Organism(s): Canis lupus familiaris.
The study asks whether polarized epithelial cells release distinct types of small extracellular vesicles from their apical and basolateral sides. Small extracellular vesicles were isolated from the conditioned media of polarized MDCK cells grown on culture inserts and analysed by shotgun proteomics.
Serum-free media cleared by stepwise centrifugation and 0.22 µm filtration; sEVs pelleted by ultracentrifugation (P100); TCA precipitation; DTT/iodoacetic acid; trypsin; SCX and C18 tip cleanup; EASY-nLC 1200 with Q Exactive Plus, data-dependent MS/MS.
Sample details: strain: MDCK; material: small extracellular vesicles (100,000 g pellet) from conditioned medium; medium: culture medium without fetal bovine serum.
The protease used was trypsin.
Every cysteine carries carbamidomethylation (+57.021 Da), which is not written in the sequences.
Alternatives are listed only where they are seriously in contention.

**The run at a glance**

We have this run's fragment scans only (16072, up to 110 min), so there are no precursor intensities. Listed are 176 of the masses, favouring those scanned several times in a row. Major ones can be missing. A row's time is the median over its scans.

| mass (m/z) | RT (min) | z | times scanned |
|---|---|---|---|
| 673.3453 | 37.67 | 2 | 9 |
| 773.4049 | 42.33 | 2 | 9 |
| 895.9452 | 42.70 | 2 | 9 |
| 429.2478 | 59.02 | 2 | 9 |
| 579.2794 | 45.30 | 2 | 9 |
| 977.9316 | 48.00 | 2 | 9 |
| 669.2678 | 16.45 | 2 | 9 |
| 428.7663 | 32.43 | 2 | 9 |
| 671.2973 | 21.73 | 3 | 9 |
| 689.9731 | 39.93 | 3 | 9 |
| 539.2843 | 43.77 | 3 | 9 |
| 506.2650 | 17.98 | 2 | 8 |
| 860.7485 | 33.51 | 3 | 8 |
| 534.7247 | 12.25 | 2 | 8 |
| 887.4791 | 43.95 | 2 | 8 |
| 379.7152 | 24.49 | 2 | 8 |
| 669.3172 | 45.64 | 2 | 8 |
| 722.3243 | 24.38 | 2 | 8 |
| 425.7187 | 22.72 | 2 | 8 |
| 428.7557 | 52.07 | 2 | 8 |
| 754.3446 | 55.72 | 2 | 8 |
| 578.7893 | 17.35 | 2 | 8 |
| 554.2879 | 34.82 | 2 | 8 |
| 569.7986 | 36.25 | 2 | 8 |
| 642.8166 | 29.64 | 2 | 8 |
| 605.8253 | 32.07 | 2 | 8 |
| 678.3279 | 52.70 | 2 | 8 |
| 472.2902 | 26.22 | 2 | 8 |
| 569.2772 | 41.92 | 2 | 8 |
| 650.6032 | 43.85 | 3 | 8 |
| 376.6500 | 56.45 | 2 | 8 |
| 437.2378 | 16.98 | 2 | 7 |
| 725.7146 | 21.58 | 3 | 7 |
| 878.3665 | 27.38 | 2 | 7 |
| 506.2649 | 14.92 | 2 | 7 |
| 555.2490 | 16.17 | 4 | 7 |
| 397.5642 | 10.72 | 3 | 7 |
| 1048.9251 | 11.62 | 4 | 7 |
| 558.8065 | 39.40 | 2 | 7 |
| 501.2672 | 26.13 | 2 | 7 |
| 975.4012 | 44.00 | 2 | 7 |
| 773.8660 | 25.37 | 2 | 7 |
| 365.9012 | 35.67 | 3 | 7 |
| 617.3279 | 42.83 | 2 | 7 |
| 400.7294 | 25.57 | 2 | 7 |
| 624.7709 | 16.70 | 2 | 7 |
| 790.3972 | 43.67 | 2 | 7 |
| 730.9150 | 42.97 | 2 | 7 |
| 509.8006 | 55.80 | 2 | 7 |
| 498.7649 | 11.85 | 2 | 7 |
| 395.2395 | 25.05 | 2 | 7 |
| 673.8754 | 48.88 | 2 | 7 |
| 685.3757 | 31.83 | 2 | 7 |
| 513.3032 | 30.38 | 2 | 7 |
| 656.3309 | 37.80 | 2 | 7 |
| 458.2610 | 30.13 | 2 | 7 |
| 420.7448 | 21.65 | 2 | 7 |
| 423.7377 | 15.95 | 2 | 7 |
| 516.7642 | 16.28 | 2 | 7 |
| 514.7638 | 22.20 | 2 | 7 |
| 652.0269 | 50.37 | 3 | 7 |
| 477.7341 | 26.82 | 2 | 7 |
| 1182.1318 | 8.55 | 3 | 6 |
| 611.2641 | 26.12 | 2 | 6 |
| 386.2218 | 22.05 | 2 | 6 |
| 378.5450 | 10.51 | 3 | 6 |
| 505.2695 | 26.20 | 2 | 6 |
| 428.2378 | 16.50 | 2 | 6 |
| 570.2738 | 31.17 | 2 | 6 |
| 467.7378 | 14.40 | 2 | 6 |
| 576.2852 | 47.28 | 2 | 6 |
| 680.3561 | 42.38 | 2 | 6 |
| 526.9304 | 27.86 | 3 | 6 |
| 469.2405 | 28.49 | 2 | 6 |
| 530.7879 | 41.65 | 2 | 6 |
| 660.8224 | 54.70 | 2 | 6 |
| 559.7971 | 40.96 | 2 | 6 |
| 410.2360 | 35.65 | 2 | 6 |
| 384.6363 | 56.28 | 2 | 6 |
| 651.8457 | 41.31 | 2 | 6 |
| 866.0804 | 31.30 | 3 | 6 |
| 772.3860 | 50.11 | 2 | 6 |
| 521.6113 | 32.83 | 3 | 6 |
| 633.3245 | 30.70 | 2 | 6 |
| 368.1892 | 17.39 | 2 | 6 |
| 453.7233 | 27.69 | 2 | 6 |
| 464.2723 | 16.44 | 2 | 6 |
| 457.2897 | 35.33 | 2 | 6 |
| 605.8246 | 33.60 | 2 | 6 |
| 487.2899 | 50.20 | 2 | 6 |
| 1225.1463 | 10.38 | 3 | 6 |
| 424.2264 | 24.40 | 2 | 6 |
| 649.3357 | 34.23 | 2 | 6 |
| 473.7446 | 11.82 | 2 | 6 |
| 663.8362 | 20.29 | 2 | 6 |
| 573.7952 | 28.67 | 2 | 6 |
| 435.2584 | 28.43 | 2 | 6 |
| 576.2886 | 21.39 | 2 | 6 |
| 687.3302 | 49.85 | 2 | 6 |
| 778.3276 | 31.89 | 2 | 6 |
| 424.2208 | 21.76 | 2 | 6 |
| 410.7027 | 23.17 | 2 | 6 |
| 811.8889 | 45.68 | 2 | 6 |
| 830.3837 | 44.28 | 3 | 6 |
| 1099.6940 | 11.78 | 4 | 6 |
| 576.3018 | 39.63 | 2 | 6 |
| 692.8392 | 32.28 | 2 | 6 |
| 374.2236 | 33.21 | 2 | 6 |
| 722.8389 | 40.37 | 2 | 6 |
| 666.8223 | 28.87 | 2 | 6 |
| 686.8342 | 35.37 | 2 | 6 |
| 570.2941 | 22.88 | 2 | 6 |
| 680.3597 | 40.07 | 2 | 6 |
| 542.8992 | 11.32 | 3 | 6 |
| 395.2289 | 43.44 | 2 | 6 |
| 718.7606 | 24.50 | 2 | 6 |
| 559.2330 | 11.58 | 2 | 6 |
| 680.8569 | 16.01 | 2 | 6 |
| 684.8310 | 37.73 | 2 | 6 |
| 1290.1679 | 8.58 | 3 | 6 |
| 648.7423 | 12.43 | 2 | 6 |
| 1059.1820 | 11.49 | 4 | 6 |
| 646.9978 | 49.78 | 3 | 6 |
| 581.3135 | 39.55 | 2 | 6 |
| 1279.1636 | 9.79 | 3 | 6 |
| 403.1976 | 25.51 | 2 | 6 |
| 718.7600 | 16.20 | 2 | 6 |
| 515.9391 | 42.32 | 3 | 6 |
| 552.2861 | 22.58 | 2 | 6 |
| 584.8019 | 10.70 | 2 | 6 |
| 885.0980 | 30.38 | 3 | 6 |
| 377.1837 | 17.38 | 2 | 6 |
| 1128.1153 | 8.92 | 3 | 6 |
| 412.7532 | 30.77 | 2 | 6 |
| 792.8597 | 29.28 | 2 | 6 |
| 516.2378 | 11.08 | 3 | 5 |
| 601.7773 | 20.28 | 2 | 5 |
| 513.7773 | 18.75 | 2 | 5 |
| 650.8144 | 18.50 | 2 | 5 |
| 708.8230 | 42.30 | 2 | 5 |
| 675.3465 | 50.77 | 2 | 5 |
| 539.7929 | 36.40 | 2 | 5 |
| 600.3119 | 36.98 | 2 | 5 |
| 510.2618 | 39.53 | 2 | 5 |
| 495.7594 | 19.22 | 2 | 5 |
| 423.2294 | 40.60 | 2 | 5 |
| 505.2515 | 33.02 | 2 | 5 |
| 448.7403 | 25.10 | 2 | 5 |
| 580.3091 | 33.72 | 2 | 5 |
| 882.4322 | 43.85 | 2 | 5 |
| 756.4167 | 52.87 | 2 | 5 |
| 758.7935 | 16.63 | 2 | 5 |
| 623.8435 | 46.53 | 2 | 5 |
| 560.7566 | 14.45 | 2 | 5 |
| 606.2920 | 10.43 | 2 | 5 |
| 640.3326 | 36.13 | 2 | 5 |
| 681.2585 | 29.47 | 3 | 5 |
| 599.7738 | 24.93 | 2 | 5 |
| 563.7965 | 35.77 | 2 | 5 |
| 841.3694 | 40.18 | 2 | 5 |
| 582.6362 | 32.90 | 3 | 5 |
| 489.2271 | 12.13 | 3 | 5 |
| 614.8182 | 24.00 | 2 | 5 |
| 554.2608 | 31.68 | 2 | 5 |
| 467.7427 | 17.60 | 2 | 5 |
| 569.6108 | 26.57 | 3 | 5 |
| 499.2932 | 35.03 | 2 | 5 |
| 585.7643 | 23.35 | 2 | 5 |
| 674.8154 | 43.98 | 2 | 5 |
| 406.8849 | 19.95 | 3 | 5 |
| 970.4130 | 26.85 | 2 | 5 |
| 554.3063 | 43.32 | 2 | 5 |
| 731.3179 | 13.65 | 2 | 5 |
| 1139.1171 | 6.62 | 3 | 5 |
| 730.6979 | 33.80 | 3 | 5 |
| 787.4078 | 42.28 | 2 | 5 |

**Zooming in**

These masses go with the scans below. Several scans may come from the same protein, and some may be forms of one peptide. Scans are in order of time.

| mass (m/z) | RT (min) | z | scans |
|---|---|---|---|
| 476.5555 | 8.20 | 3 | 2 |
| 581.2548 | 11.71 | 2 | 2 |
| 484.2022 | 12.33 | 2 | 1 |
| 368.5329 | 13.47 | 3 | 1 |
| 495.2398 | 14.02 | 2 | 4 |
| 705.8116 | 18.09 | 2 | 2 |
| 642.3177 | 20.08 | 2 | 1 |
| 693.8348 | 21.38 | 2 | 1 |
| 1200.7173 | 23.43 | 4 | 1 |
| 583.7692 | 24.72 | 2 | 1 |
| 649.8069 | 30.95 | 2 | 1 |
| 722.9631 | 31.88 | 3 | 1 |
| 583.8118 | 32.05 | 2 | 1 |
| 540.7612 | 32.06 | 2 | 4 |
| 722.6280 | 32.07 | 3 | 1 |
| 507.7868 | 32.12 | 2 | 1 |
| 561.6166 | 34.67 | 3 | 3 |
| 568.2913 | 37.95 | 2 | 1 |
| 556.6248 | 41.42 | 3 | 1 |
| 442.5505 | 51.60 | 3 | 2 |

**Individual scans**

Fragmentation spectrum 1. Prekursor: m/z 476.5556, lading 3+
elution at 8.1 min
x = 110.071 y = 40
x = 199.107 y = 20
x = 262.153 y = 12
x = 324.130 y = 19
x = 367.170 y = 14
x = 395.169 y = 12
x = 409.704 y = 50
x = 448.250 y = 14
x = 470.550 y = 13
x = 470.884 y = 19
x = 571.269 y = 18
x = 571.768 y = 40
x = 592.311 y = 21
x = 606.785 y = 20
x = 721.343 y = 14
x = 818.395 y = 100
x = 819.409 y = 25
Assigned peaks:
* 262.153 = y2 +SR
* 448.250 = y4 +SV
* 592.311 = y6 +GS
* 721.343 = y7 +E
* 818.395 = y8 +P
* 409.704 = y8^2+
* 571.269 = y11^2+ +GEH
* 606.785 = y12^2+ +A
* 470.550 = precursor-H2O^3+
* 470.884 = precursor-NH3^3+
* 324.130 = int. GEH
* 395.169 = int. AGEH
* 110.071 = imm. H
Best hit: QSAGEHPEGSSVSR
Match probability: 99%

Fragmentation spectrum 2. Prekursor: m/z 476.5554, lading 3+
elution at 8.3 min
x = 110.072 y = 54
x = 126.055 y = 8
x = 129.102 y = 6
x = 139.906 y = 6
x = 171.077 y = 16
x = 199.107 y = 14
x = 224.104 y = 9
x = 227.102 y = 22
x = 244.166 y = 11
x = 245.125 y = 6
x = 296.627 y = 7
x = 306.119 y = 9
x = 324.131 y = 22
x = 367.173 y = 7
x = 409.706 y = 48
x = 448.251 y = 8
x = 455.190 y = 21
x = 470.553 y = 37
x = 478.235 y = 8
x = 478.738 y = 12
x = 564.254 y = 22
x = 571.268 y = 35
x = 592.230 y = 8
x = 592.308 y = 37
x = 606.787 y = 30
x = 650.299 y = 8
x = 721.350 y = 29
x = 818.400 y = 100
The same precursor as scan 1 and at about the same time. Shared peaks include that scan's y4, y6, y7, y8, y8^2+, y11^2+ and y12^2+.
Assigned peaks:
* 448.251 = y4
* 592.308 = y6 +GS
* 721.350 = y7 +E
* 818.400 = y8 +P
* 409.706 = y8^2+
* 478.235 = y9^2+ +H
* 571.268 = y11^2+ +GE
* 606.787 = y12^2+ +A
* 650.299 = y13^2+ +S
* 245.125 = y2-NH3
* 455.190 = b5-H2O
* 296.627 = b6-H2O^2+
* 470.553 = precursor-H2O^3+
* 199.107 = int. PE-CO
* 227.102 = int. PE
* 306.119 = int. GEH-H2O
* 324.131 = int. GEH
* 110.072 = imm. H
Best hit: QSAGEHPEGSSVSR
Match probability: 99%

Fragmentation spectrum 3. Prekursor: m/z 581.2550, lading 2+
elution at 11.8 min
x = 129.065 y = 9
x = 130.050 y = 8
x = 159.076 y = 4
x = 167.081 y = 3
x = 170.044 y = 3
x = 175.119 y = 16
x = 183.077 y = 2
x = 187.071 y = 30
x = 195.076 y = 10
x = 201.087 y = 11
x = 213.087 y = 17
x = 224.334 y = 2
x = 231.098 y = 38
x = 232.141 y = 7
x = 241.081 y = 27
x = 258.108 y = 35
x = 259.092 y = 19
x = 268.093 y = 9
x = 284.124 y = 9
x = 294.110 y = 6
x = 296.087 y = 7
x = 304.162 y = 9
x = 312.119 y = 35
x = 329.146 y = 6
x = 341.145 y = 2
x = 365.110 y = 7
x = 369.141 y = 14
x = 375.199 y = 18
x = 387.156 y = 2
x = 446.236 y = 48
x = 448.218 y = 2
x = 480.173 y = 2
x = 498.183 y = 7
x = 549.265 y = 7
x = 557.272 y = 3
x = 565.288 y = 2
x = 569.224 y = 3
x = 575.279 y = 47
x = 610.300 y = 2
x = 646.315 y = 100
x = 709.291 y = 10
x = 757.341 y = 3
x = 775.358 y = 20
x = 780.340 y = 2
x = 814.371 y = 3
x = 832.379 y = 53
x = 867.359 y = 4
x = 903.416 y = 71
Assigned peaks:
* 175.119 = y1 +R
* 304.162 = y2 +E
* 375.199 = y3 +A
* 446.236 = y4 +A
* 575.279 = y5 +E
* 646.315 = y6 +A
* 775.358 = y7 +E
* 832.379 = y8 +G
* 903.416 = y9 +A
* 259.092 = b2 +EE
* 387.156 = b4 +AG
* 557.272 = y5-H2O
* 757.341 = y7-H2O
* 814.371 = y8-H2O
* 241.081 = b2-H2O
* 312.119 = b3-H2O
* 369.141 = b4-H2O
* 498.183 = b5-H2O
* 569.224 = b6-H2O
* 231.098 = a2
* 129.065 = int. AG
* 159.076 = int. GE-CO
* 183.077 = int. EA-H2O
* 187.071 = int. GE
* 201.087 = int. EA
* 258.108 = int. EAG
* 329.146 = int. AGEA
Best hit: EEAGEAEAAER
Match probability: 99%

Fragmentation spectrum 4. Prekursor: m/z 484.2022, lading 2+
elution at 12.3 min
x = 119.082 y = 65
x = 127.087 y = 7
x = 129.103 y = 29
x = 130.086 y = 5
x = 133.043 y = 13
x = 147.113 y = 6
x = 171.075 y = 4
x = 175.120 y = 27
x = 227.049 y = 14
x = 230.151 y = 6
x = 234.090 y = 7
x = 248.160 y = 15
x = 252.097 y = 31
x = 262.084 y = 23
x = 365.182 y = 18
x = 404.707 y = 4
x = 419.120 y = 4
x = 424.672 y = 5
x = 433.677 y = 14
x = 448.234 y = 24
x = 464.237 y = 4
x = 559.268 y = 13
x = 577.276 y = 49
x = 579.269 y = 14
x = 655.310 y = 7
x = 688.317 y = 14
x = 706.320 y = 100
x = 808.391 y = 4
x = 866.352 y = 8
Assigned peaks:
* 175.120 = y1 +R
* 448.234 = y3 +CL
* 577.276 = y4 +E
* 706.320 = y5 +E
* 866.352 = y6 +C
* 433.677 = y6^2+
* 262.084 = b2 +TC
* 559.268 = y4-H2O
* 688.317 = y5-H2O
* 424.672 = y6-H2O^2+
* 234.090 = a2
* 133.043 = imm. C(cam)
Best hit: TCEECLR
Match probability: 99%

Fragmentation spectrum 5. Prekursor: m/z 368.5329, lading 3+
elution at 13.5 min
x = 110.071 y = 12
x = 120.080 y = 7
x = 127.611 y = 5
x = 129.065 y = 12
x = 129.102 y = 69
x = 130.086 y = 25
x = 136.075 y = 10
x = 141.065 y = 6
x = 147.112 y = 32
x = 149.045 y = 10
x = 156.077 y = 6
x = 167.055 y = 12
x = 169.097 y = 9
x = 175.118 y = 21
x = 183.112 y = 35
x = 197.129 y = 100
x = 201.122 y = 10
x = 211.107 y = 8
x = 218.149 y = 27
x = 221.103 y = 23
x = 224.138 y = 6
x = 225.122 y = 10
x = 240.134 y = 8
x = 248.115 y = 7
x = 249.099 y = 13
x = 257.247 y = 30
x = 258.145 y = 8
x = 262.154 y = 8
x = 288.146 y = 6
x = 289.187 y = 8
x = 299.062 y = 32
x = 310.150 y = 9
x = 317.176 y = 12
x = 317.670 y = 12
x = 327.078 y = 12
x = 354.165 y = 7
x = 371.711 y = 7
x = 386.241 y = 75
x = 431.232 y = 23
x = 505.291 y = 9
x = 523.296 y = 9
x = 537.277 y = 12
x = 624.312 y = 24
Assigned peaks: none
Best hit: no peptide assigned

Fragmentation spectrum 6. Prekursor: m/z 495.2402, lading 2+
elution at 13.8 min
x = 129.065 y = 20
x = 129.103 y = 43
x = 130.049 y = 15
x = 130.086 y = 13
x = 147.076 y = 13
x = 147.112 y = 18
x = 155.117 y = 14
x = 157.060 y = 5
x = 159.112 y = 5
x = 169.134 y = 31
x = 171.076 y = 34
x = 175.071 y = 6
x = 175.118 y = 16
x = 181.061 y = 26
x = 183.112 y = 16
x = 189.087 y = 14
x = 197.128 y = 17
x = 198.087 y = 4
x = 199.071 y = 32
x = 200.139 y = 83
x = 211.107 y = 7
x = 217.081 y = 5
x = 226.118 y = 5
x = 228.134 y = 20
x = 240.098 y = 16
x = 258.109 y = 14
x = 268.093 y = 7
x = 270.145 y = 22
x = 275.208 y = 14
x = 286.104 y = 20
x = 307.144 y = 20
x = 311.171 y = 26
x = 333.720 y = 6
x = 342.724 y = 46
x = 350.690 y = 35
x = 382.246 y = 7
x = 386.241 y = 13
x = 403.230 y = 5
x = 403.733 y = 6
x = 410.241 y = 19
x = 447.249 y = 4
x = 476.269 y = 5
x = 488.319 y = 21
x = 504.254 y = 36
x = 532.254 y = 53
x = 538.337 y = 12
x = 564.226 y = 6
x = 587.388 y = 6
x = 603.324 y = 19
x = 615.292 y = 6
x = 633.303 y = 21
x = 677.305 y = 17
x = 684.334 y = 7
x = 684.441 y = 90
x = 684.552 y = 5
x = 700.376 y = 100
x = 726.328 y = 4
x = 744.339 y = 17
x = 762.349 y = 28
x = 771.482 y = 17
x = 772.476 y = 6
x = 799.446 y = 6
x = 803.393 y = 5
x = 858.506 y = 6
Assigned peaks:
* 147.112 = y1 +K
* 307.144 = y2 +C
* 532.254 = y4 +PQ
* 633.303 = y5 +T
* 762.349 = y6 +E
* 228.134 = b2 +NL
* 129.103 = y1-H2O
* 130.086 = y1-NH3
* 615.292 = y5-H2O
* 744.339 = y6-H2O
* 211.107 = b2-NH3
* 200.139 = a2
Best hit: NLETPQCK
Match probability: 98%
Another precursor seems to contribute: STVPVNTNR/2 at m/z 494.26, with y1 175.118, b2 189.087, y4 504.254, y5 603.324, y6 700.376, y7 799.446

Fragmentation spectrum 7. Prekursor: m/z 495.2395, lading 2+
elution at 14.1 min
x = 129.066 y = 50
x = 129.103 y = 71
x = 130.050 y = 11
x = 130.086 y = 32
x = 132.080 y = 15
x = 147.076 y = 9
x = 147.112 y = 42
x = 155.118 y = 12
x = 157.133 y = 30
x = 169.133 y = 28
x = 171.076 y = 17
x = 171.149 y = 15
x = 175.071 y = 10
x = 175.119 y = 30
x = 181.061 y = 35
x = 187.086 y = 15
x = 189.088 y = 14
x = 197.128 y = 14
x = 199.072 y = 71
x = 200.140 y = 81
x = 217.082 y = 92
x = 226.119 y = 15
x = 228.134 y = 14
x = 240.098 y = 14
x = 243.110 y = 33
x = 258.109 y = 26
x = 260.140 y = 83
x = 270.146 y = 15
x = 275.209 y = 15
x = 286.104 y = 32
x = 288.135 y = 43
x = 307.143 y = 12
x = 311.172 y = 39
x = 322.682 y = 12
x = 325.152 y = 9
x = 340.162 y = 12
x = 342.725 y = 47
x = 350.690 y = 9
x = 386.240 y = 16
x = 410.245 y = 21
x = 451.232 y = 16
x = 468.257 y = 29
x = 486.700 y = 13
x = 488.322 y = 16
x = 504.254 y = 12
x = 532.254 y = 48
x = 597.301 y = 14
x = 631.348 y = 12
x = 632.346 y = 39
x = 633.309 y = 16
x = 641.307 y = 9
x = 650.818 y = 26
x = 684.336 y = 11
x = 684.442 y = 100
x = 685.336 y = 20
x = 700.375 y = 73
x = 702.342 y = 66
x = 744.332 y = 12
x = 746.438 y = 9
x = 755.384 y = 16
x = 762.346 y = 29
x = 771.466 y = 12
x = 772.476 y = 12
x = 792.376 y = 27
The same precursor as scan 6 and at about the same time. Shared peaks include scan 6's b2, y1, y2, y4 and y6.
Assigned peaks:
* 147.112 = y1 +K
* 307.143 = y2 +C
* 532.254 = y4 +PQ
* 762.346 = y6 +ET
* 228.134 = b2 +NL
* 129.103 = y1-H2O
* 130.086 = y1-NH3
* 744.332 = y6-H2O
* 200.140 = a2
Best hit: NLETPQCK
Match probability: 98%

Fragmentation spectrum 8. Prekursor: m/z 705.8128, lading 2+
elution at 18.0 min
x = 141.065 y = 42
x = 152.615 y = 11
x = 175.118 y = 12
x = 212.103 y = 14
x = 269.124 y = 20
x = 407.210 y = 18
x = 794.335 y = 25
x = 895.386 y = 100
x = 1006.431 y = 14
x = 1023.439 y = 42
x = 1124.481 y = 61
Assigned peaks:
* 175.118 = y1 +R
* 407.210 = y3 +MT
* 794.335 = y6 +EEE
* 895.386 = y7 +T
* 1023.439 = y8 +Q
* 1124.481 = y9 +T
* 1006.431 = y8-NH3
* 141.065 = b2-H2O
* 269.124 = b3-H2O
Best hit: GTQTQTEEEMTR
Match probability: 99%

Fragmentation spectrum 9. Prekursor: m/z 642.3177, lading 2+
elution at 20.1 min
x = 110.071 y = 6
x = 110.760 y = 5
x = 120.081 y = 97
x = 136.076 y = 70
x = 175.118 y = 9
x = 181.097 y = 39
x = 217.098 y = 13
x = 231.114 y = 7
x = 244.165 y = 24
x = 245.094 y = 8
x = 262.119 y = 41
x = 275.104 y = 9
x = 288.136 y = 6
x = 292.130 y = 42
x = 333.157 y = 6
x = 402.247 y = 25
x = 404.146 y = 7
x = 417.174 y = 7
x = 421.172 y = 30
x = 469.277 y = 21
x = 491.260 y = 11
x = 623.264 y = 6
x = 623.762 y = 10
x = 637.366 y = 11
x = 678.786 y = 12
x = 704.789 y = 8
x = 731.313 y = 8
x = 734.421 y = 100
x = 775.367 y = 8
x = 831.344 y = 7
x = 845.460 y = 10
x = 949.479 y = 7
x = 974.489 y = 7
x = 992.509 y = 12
Assigned peaks:
* 244.165 = y2 +PK
* 469.277 = y4 +PQ
* 637.366 = y6 +PA
* 734.421 = y7 +P
* 992.509 = y9 +EE
* 292.130 = b2 +YQ
* 421.172 = b3 +E
* 845.460 = y8-H2O
* 974.489 = y9-H2O
* 275.104 = b2-NH3
* 404.146 = b3-NH3
* 491.260 = int. PPAPQ
* 136.076 = imm. Y
Best hit: YQEEPPAPQPK
Match probability: 99%

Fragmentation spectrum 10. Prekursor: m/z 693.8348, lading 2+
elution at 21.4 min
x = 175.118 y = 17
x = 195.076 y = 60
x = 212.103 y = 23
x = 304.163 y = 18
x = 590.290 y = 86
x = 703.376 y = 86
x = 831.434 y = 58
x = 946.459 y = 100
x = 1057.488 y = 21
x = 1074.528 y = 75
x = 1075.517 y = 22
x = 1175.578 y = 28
Assigned peaks:
* 175.118 = y1 +R
* 304.163 = y2 +E
* 590.290 = y5 +SQA
* 703.376 = y6 +L
* 831.434 = y7 +Q
* 946.459 = y8 +D
* 1074.528 = y9 +Q
* 1175.578 = y10 +T
* 212.103 = b2 +NP
* 1057.488 = y9-NH3
* 195.076 = b2-NH3
Best hit: NPTQDQLSQAER
Match probability: 99%

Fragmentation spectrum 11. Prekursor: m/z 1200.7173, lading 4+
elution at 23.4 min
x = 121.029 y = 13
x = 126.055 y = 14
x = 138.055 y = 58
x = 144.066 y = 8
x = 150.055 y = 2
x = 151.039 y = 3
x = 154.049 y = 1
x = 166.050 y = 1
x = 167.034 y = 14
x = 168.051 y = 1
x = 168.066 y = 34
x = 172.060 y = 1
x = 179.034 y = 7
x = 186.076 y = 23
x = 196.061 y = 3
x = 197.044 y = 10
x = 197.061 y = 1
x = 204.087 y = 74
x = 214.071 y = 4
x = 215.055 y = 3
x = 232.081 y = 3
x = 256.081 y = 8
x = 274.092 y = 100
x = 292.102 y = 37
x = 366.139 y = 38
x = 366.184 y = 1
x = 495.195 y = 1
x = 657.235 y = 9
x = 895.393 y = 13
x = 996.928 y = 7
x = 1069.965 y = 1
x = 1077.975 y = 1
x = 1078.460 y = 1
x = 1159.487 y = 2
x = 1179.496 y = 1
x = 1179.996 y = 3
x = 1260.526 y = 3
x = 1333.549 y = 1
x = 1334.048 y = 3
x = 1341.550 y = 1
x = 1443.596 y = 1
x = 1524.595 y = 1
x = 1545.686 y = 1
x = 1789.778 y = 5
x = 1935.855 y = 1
Assigned peaks: none
Best hit: unassigned

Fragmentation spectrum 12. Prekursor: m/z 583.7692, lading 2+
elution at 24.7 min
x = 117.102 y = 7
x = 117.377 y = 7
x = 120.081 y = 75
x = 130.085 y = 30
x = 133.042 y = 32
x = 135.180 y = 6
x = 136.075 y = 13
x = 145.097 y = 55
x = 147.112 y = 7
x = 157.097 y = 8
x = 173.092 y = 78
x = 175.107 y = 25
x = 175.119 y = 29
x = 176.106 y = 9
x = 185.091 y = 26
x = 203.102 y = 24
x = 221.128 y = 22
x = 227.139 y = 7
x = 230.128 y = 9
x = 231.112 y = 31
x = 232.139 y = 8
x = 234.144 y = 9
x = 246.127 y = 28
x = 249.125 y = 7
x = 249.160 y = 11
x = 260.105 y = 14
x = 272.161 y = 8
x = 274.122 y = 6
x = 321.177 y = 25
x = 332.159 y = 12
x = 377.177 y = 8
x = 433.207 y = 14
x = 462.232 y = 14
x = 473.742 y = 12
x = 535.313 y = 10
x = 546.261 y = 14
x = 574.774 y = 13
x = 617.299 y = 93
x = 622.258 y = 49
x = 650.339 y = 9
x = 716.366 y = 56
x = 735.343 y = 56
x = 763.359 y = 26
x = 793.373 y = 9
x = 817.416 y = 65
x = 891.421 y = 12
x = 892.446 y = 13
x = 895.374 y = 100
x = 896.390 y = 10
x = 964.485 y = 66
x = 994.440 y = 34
Assigned peaks:
* 175.119 = y1 +R
* 232.139 = y2 +G
* 462.232 = y4 +TE
* 622.258 = y5 +C
* 735.343 = y6 +L
* 895.374 = y7 +C
* 994.440 = y8 +V
* 173.092 = b2 +TA
* 272.161 = b3 +V
* 145.097 = a2
* 133.042 = imm. C(cam)
Best hit: TAVCLCTEGR
Match probability: 99%
Another precursor seems to contribute: TTFTVAQNER/2 at m/z 583.79, with b2 203.102, y4 546.261, y5 617.299, y6 716.366, y7 817.416, y8 964.485

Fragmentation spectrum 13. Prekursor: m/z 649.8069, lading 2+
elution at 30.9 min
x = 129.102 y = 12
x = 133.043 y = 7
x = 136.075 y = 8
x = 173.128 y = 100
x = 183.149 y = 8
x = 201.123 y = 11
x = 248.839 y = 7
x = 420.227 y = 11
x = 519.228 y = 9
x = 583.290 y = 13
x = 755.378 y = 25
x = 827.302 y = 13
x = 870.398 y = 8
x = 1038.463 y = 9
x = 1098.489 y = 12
Assigned peaks:
* 420.227 = y3 +CIK
* 583.290 = y4 +Y
* 755.378 = y6 +TA
* 870.398 = y7 +D
* 1098.489 = y9 +NN
* 201.123 = b2 +SI
* 129.102 = y1-H2O
* 173.128 = a2
* 133.043 = imm. C(cam)
* 136.075 = imm. Y
Best hit: SINNDTAYCIK
Match probability: 99%

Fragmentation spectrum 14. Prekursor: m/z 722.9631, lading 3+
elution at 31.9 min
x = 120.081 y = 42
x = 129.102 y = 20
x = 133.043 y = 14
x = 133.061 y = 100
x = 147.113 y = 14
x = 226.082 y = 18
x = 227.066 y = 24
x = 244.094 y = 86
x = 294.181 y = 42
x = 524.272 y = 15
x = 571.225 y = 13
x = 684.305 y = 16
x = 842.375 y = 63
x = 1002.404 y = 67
Assigned peaks:
* 147.113 = y1 +K
* 294.181 = y2 +F
* 524.272 = y4 +TE
* 684.305 = y5 +C
* 842.375 = y7 +GT
* 1002.404 = y8 +C
* 244.094 = b2 +DQ
* 129.102 = y1-H2O
* 226.082 = b2-H2O
* 227.066 = b2-NH3
* 120.081 = imm. F
* 133.043 = imm. C(cam)
Best hit: DQECNKFNQCGTCTEFK at M+1
Match probability: 90%

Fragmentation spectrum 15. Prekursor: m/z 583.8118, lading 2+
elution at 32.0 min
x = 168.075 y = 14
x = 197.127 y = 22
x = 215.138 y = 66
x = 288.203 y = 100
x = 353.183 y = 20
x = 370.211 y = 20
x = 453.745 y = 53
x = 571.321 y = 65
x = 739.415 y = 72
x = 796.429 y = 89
Assigned peaks:
* 288.203 = y2 +IR
* 571.321 = y5 +PAD
* 739.415 = y7 +PA
* 370.211 = y7^2+
* 796.429 = y8 +G
* 453.745 = y9-H2O^2+
* 353.183 = b3-H2O
* 215.138 = a2
Best hit: EIQGPAPADIR
Match probability: 90%

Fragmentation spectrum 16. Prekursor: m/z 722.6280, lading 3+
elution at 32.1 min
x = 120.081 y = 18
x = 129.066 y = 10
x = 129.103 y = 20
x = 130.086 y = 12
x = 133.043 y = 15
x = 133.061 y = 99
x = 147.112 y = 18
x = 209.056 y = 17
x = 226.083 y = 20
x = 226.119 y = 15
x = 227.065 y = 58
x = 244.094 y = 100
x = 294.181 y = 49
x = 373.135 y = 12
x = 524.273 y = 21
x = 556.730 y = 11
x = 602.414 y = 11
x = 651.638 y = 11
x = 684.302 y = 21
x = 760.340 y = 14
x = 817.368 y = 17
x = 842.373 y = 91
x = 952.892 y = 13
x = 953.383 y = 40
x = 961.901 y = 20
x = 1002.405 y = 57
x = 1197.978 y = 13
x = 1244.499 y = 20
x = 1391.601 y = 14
Assigned peaks:
* 147.112 = y1 +K
* 294.181 = y2 +F
* 524.273 = y4 +TE
* 684.302 = y5 +C
* 842.373 = y7 +GT
* 1002.405 = y8 +C
* 1244.499 = y10 +NQ
* 760.340 = y12^2+ +KF
* 817.368 = y13^2+ +N
* 961.901 = y15^2+ +EC
* 244.094 = b2 +DQ
* 373.135 = b3 +E
* 129.103 = y1-H2O
* 130.086 = y1-NH3
* 556.730 = y9-H2O^2+
* 952.892 = y15-H2O^2+
* 953.383 = y15-NH3^2+
* 226.083 = b2-H2O
* 227.065 = b2-NH3
* 120.081 = imm. F
* 133.043 = imm. C(cam)
Best hit: DQECNKFNQCGTCTEFK
Match probability: 99%

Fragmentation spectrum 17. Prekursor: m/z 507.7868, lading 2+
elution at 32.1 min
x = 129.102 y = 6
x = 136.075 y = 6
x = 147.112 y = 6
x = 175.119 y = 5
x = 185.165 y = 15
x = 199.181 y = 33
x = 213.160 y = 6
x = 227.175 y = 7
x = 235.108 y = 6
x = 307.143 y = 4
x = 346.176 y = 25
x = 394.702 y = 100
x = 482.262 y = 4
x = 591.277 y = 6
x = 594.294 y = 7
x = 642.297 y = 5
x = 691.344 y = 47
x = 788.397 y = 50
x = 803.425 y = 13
Assigned peaks:
* 147.112 = y1 +K
* 307.143 = y2 +C
* 594.294 = y5 +SSL
* 691.344 = y6 +P
* 346.176 = y6^2+
* 788.397 = y7 +P
* 394.702 = y7^2+
* 227.175 = b2 +IL
* 129.102 = y1-H2O
* 199.181 = a2
* 482.262 = int. PPSSL
Best hit: ILPPSSLCK
Match probability: 99%

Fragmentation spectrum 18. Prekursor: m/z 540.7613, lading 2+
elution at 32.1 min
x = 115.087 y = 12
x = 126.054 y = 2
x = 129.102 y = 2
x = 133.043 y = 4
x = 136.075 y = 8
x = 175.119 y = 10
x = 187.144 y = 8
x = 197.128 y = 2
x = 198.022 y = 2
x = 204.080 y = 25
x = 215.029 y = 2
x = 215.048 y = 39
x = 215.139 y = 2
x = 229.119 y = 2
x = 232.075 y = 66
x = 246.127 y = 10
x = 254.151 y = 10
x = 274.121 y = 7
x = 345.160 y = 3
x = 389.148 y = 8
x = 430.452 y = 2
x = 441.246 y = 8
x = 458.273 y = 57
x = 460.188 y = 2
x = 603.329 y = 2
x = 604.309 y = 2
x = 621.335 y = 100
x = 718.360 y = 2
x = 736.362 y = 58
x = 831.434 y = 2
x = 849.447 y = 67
Assigned peaks:
* 175.119 = y1 +R
* 458.273 = y4 +PVS
* 621.335 = y5 +Y
* 736.362 = y6 +D
* 849.447 = y7 +L
* 232.075 = b2 +AC
* 345.160 = b3 +L
* 460.188 = b4 +D
* 441.246 = y4-NH3
* 603.329 = y5-H2O
* 604.309 = y5-NH3
* 831.434 = y7-H2O
* 204.080 = a2
* 197.128 = int. PV
* 229.119 = int. LD
* 246.127 = int. CL-CO
* 274.121 = int. CL
* 389.148 = int. CLD
* 133.043 = imm. C(cam)
* 136.075 = imm. Y
Best hit: ACLDYPVSR
Match probability: 99%

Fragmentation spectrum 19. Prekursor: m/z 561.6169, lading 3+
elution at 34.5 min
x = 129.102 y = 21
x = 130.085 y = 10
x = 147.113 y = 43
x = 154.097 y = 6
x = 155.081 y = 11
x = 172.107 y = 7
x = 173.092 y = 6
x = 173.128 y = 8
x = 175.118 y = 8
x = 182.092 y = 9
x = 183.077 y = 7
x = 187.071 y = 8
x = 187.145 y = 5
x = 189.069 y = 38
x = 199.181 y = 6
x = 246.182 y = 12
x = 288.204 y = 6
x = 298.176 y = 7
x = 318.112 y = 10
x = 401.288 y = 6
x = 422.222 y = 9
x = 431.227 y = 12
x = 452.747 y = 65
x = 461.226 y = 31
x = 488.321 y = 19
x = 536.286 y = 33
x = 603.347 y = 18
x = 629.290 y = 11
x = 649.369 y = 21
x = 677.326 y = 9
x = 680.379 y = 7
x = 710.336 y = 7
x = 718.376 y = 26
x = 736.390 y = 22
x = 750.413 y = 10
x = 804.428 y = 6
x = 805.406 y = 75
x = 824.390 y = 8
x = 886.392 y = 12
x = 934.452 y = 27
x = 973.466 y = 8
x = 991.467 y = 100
Assigned peaks: none
Best hit: unidentified
A peptide near this m/z would explain some peaks: MGESDDSILR/2 at m/z 561.76, with y1 175.118, b2 189.069, y2 288.204, b3 318.112, y3 401.288, y4 488.321, y5 603.347, y6 718.376, y7 805.406, y8 934.452, y9 991.467

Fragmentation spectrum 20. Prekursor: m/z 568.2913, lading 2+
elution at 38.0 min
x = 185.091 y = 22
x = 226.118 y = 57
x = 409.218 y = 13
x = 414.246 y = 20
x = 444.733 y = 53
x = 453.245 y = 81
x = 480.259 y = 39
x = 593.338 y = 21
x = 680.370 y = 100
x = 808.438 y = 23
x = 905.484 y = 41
Assigned peaks:
* 409.218 = y3 +FSR
* 480.259 = y4 +A
* 593.338 = y5 +L
* 680.370 = y6 +S
* 808.438 = y7 +Q
* 905.484 = y8 +P
* 453.245 = y8^2+
* 444.733 = y8-NH3^2+
* 226.118 = int. PQ
Best hit: ETPQSLAFSR
Match probability: 99%

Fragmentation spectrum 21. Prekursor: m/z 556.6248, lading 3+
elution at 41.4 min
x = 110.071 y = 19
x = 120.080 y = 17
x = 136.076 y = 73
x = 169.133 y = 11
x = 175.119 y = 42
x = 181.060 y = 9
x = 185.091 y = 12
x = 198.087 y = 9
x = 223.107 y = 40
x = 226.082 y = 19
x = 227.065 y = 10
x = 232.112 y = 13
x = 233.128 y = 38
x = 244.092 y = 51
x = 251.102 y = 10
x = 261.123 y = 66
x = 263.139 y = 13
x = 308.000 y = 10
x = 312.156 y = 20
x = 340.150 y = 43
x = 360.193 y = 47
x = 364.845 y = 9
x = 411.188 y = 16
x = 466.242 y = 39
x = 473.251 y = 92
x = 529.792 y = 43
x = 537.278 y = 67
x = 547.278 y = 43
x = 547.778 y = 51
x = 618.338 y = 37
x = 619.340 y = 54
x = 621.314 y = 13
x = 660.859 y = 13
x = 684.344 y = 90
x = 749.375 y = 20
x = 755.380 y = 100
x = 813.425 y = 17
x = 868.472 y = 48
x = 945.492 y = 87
Assigned peaks:
* 175.119 = y1 +R
* 621.314 = y5
* 749.375 = y6 +Q
* 945.492 = y8 +PV
* 473.251 = y8^2+
* 529.792 = y9^2+ +L
* 660.859 = y11^2+ +YV
* 251.102 = b2 +YS
* 223.107 = a2
* 360.193 = int. PYV
* 136.076 = imm. Y
Best hit: YSPYVLPVQCTGKR
Match probability: 99%
Another precursor seems to contribute: QDIAFAYQR/2 at m/z 556.28, with b2 244.092, y3 466.242, y4 537.278, y5 684.344, y6 755.380, y7 868.472

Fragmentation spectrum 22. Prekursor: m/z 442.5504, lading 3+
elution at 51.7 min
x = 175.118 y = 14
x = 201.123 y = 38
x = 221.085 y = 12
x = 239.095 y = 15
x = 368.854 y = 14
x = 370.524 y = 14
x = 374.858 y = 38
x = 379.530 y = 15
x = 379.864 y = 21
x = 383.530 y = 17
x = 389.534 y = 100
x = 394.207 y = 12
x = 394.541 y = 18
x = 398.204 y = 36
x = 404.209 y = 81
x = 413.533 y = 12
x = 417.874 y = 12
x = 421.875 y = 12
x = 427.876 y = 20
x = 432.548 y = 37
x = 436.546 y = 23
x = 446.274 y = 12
Assigned peaks: none
Best hit: none found

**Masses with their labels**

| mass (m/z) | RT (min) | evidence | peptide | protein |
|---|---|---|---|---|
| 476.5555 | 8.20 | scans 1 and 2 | QSAGEHPEGSSVSR | CYS1 |
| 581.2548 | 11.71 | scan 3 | EEAGEAEAAER | CYS1 |
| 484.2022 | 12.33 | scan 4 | TCEECLR | PTTG1IP |
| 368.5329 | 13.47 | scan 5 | unassigned | - |
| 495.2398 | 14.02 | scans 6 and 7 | NLETPQCK | AK2 |
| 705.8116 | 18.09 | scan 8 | GTQTQTEEEMTR | FSTL1 |
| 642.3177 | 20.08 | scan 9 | YQEEPPAPQPK | TJP2 |
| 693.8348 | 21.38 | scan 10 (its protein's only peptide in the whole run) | NPTQDQLSQAER | SLC39A4 (rests on one peptide) |
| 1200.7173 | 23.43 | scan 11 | unassigned | - |
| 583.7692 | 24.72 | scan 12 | TAVCLCTEGR | FAT1 |
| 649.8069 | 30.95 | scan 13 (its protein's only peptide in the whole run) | SINNDTAYCIK | Endoribonuclease LACTB2 (A0A8C0MVT7) (rests on one peptide) |
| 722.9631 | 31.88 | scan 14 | DQECNKFNQCGTCTEFK at M+1 | CTSZ |
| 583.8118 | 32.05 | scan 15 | EIQGPAPADIR | RRP9 |
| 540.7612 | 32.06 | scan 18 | ACLDYPVSR | PTTG1IP |
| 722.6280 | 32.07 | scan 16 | DQECNKFNQCGTCTEFK | CTSZ |
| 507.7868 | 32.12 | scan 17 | ILPPSSLCK | PTTG1IP |
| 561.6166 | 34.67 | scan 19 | unassigned | - |
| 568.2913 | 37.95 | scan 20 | ETPQSLAFSR | TJP2 |
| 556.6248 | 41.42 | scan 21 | YSPYVLPVQCTGKR | ATP1B1 |
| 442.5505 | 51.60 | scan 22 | unassigned | - |

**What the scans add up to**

- Scans 1, 2 and 3: 2 peptides of Cystin 1 (CYS1, A0A8P0PGC7). These scans cover residues 47-57 and 130-143 of its 180 residues.
- Scans 4, 17 and 18: 3 peptides of PTTG1 interacting protein (PTTG1IP, A0A8C0SXQ9). These scans cover residues 427-433 and 445-462 of its 482 residues.
- Scans 9 and 20: 2 peptides of Tight junction protein 2 (TJP2, Q95168). These scans cover residues 463-473 and 602-611 of its 1174 residues.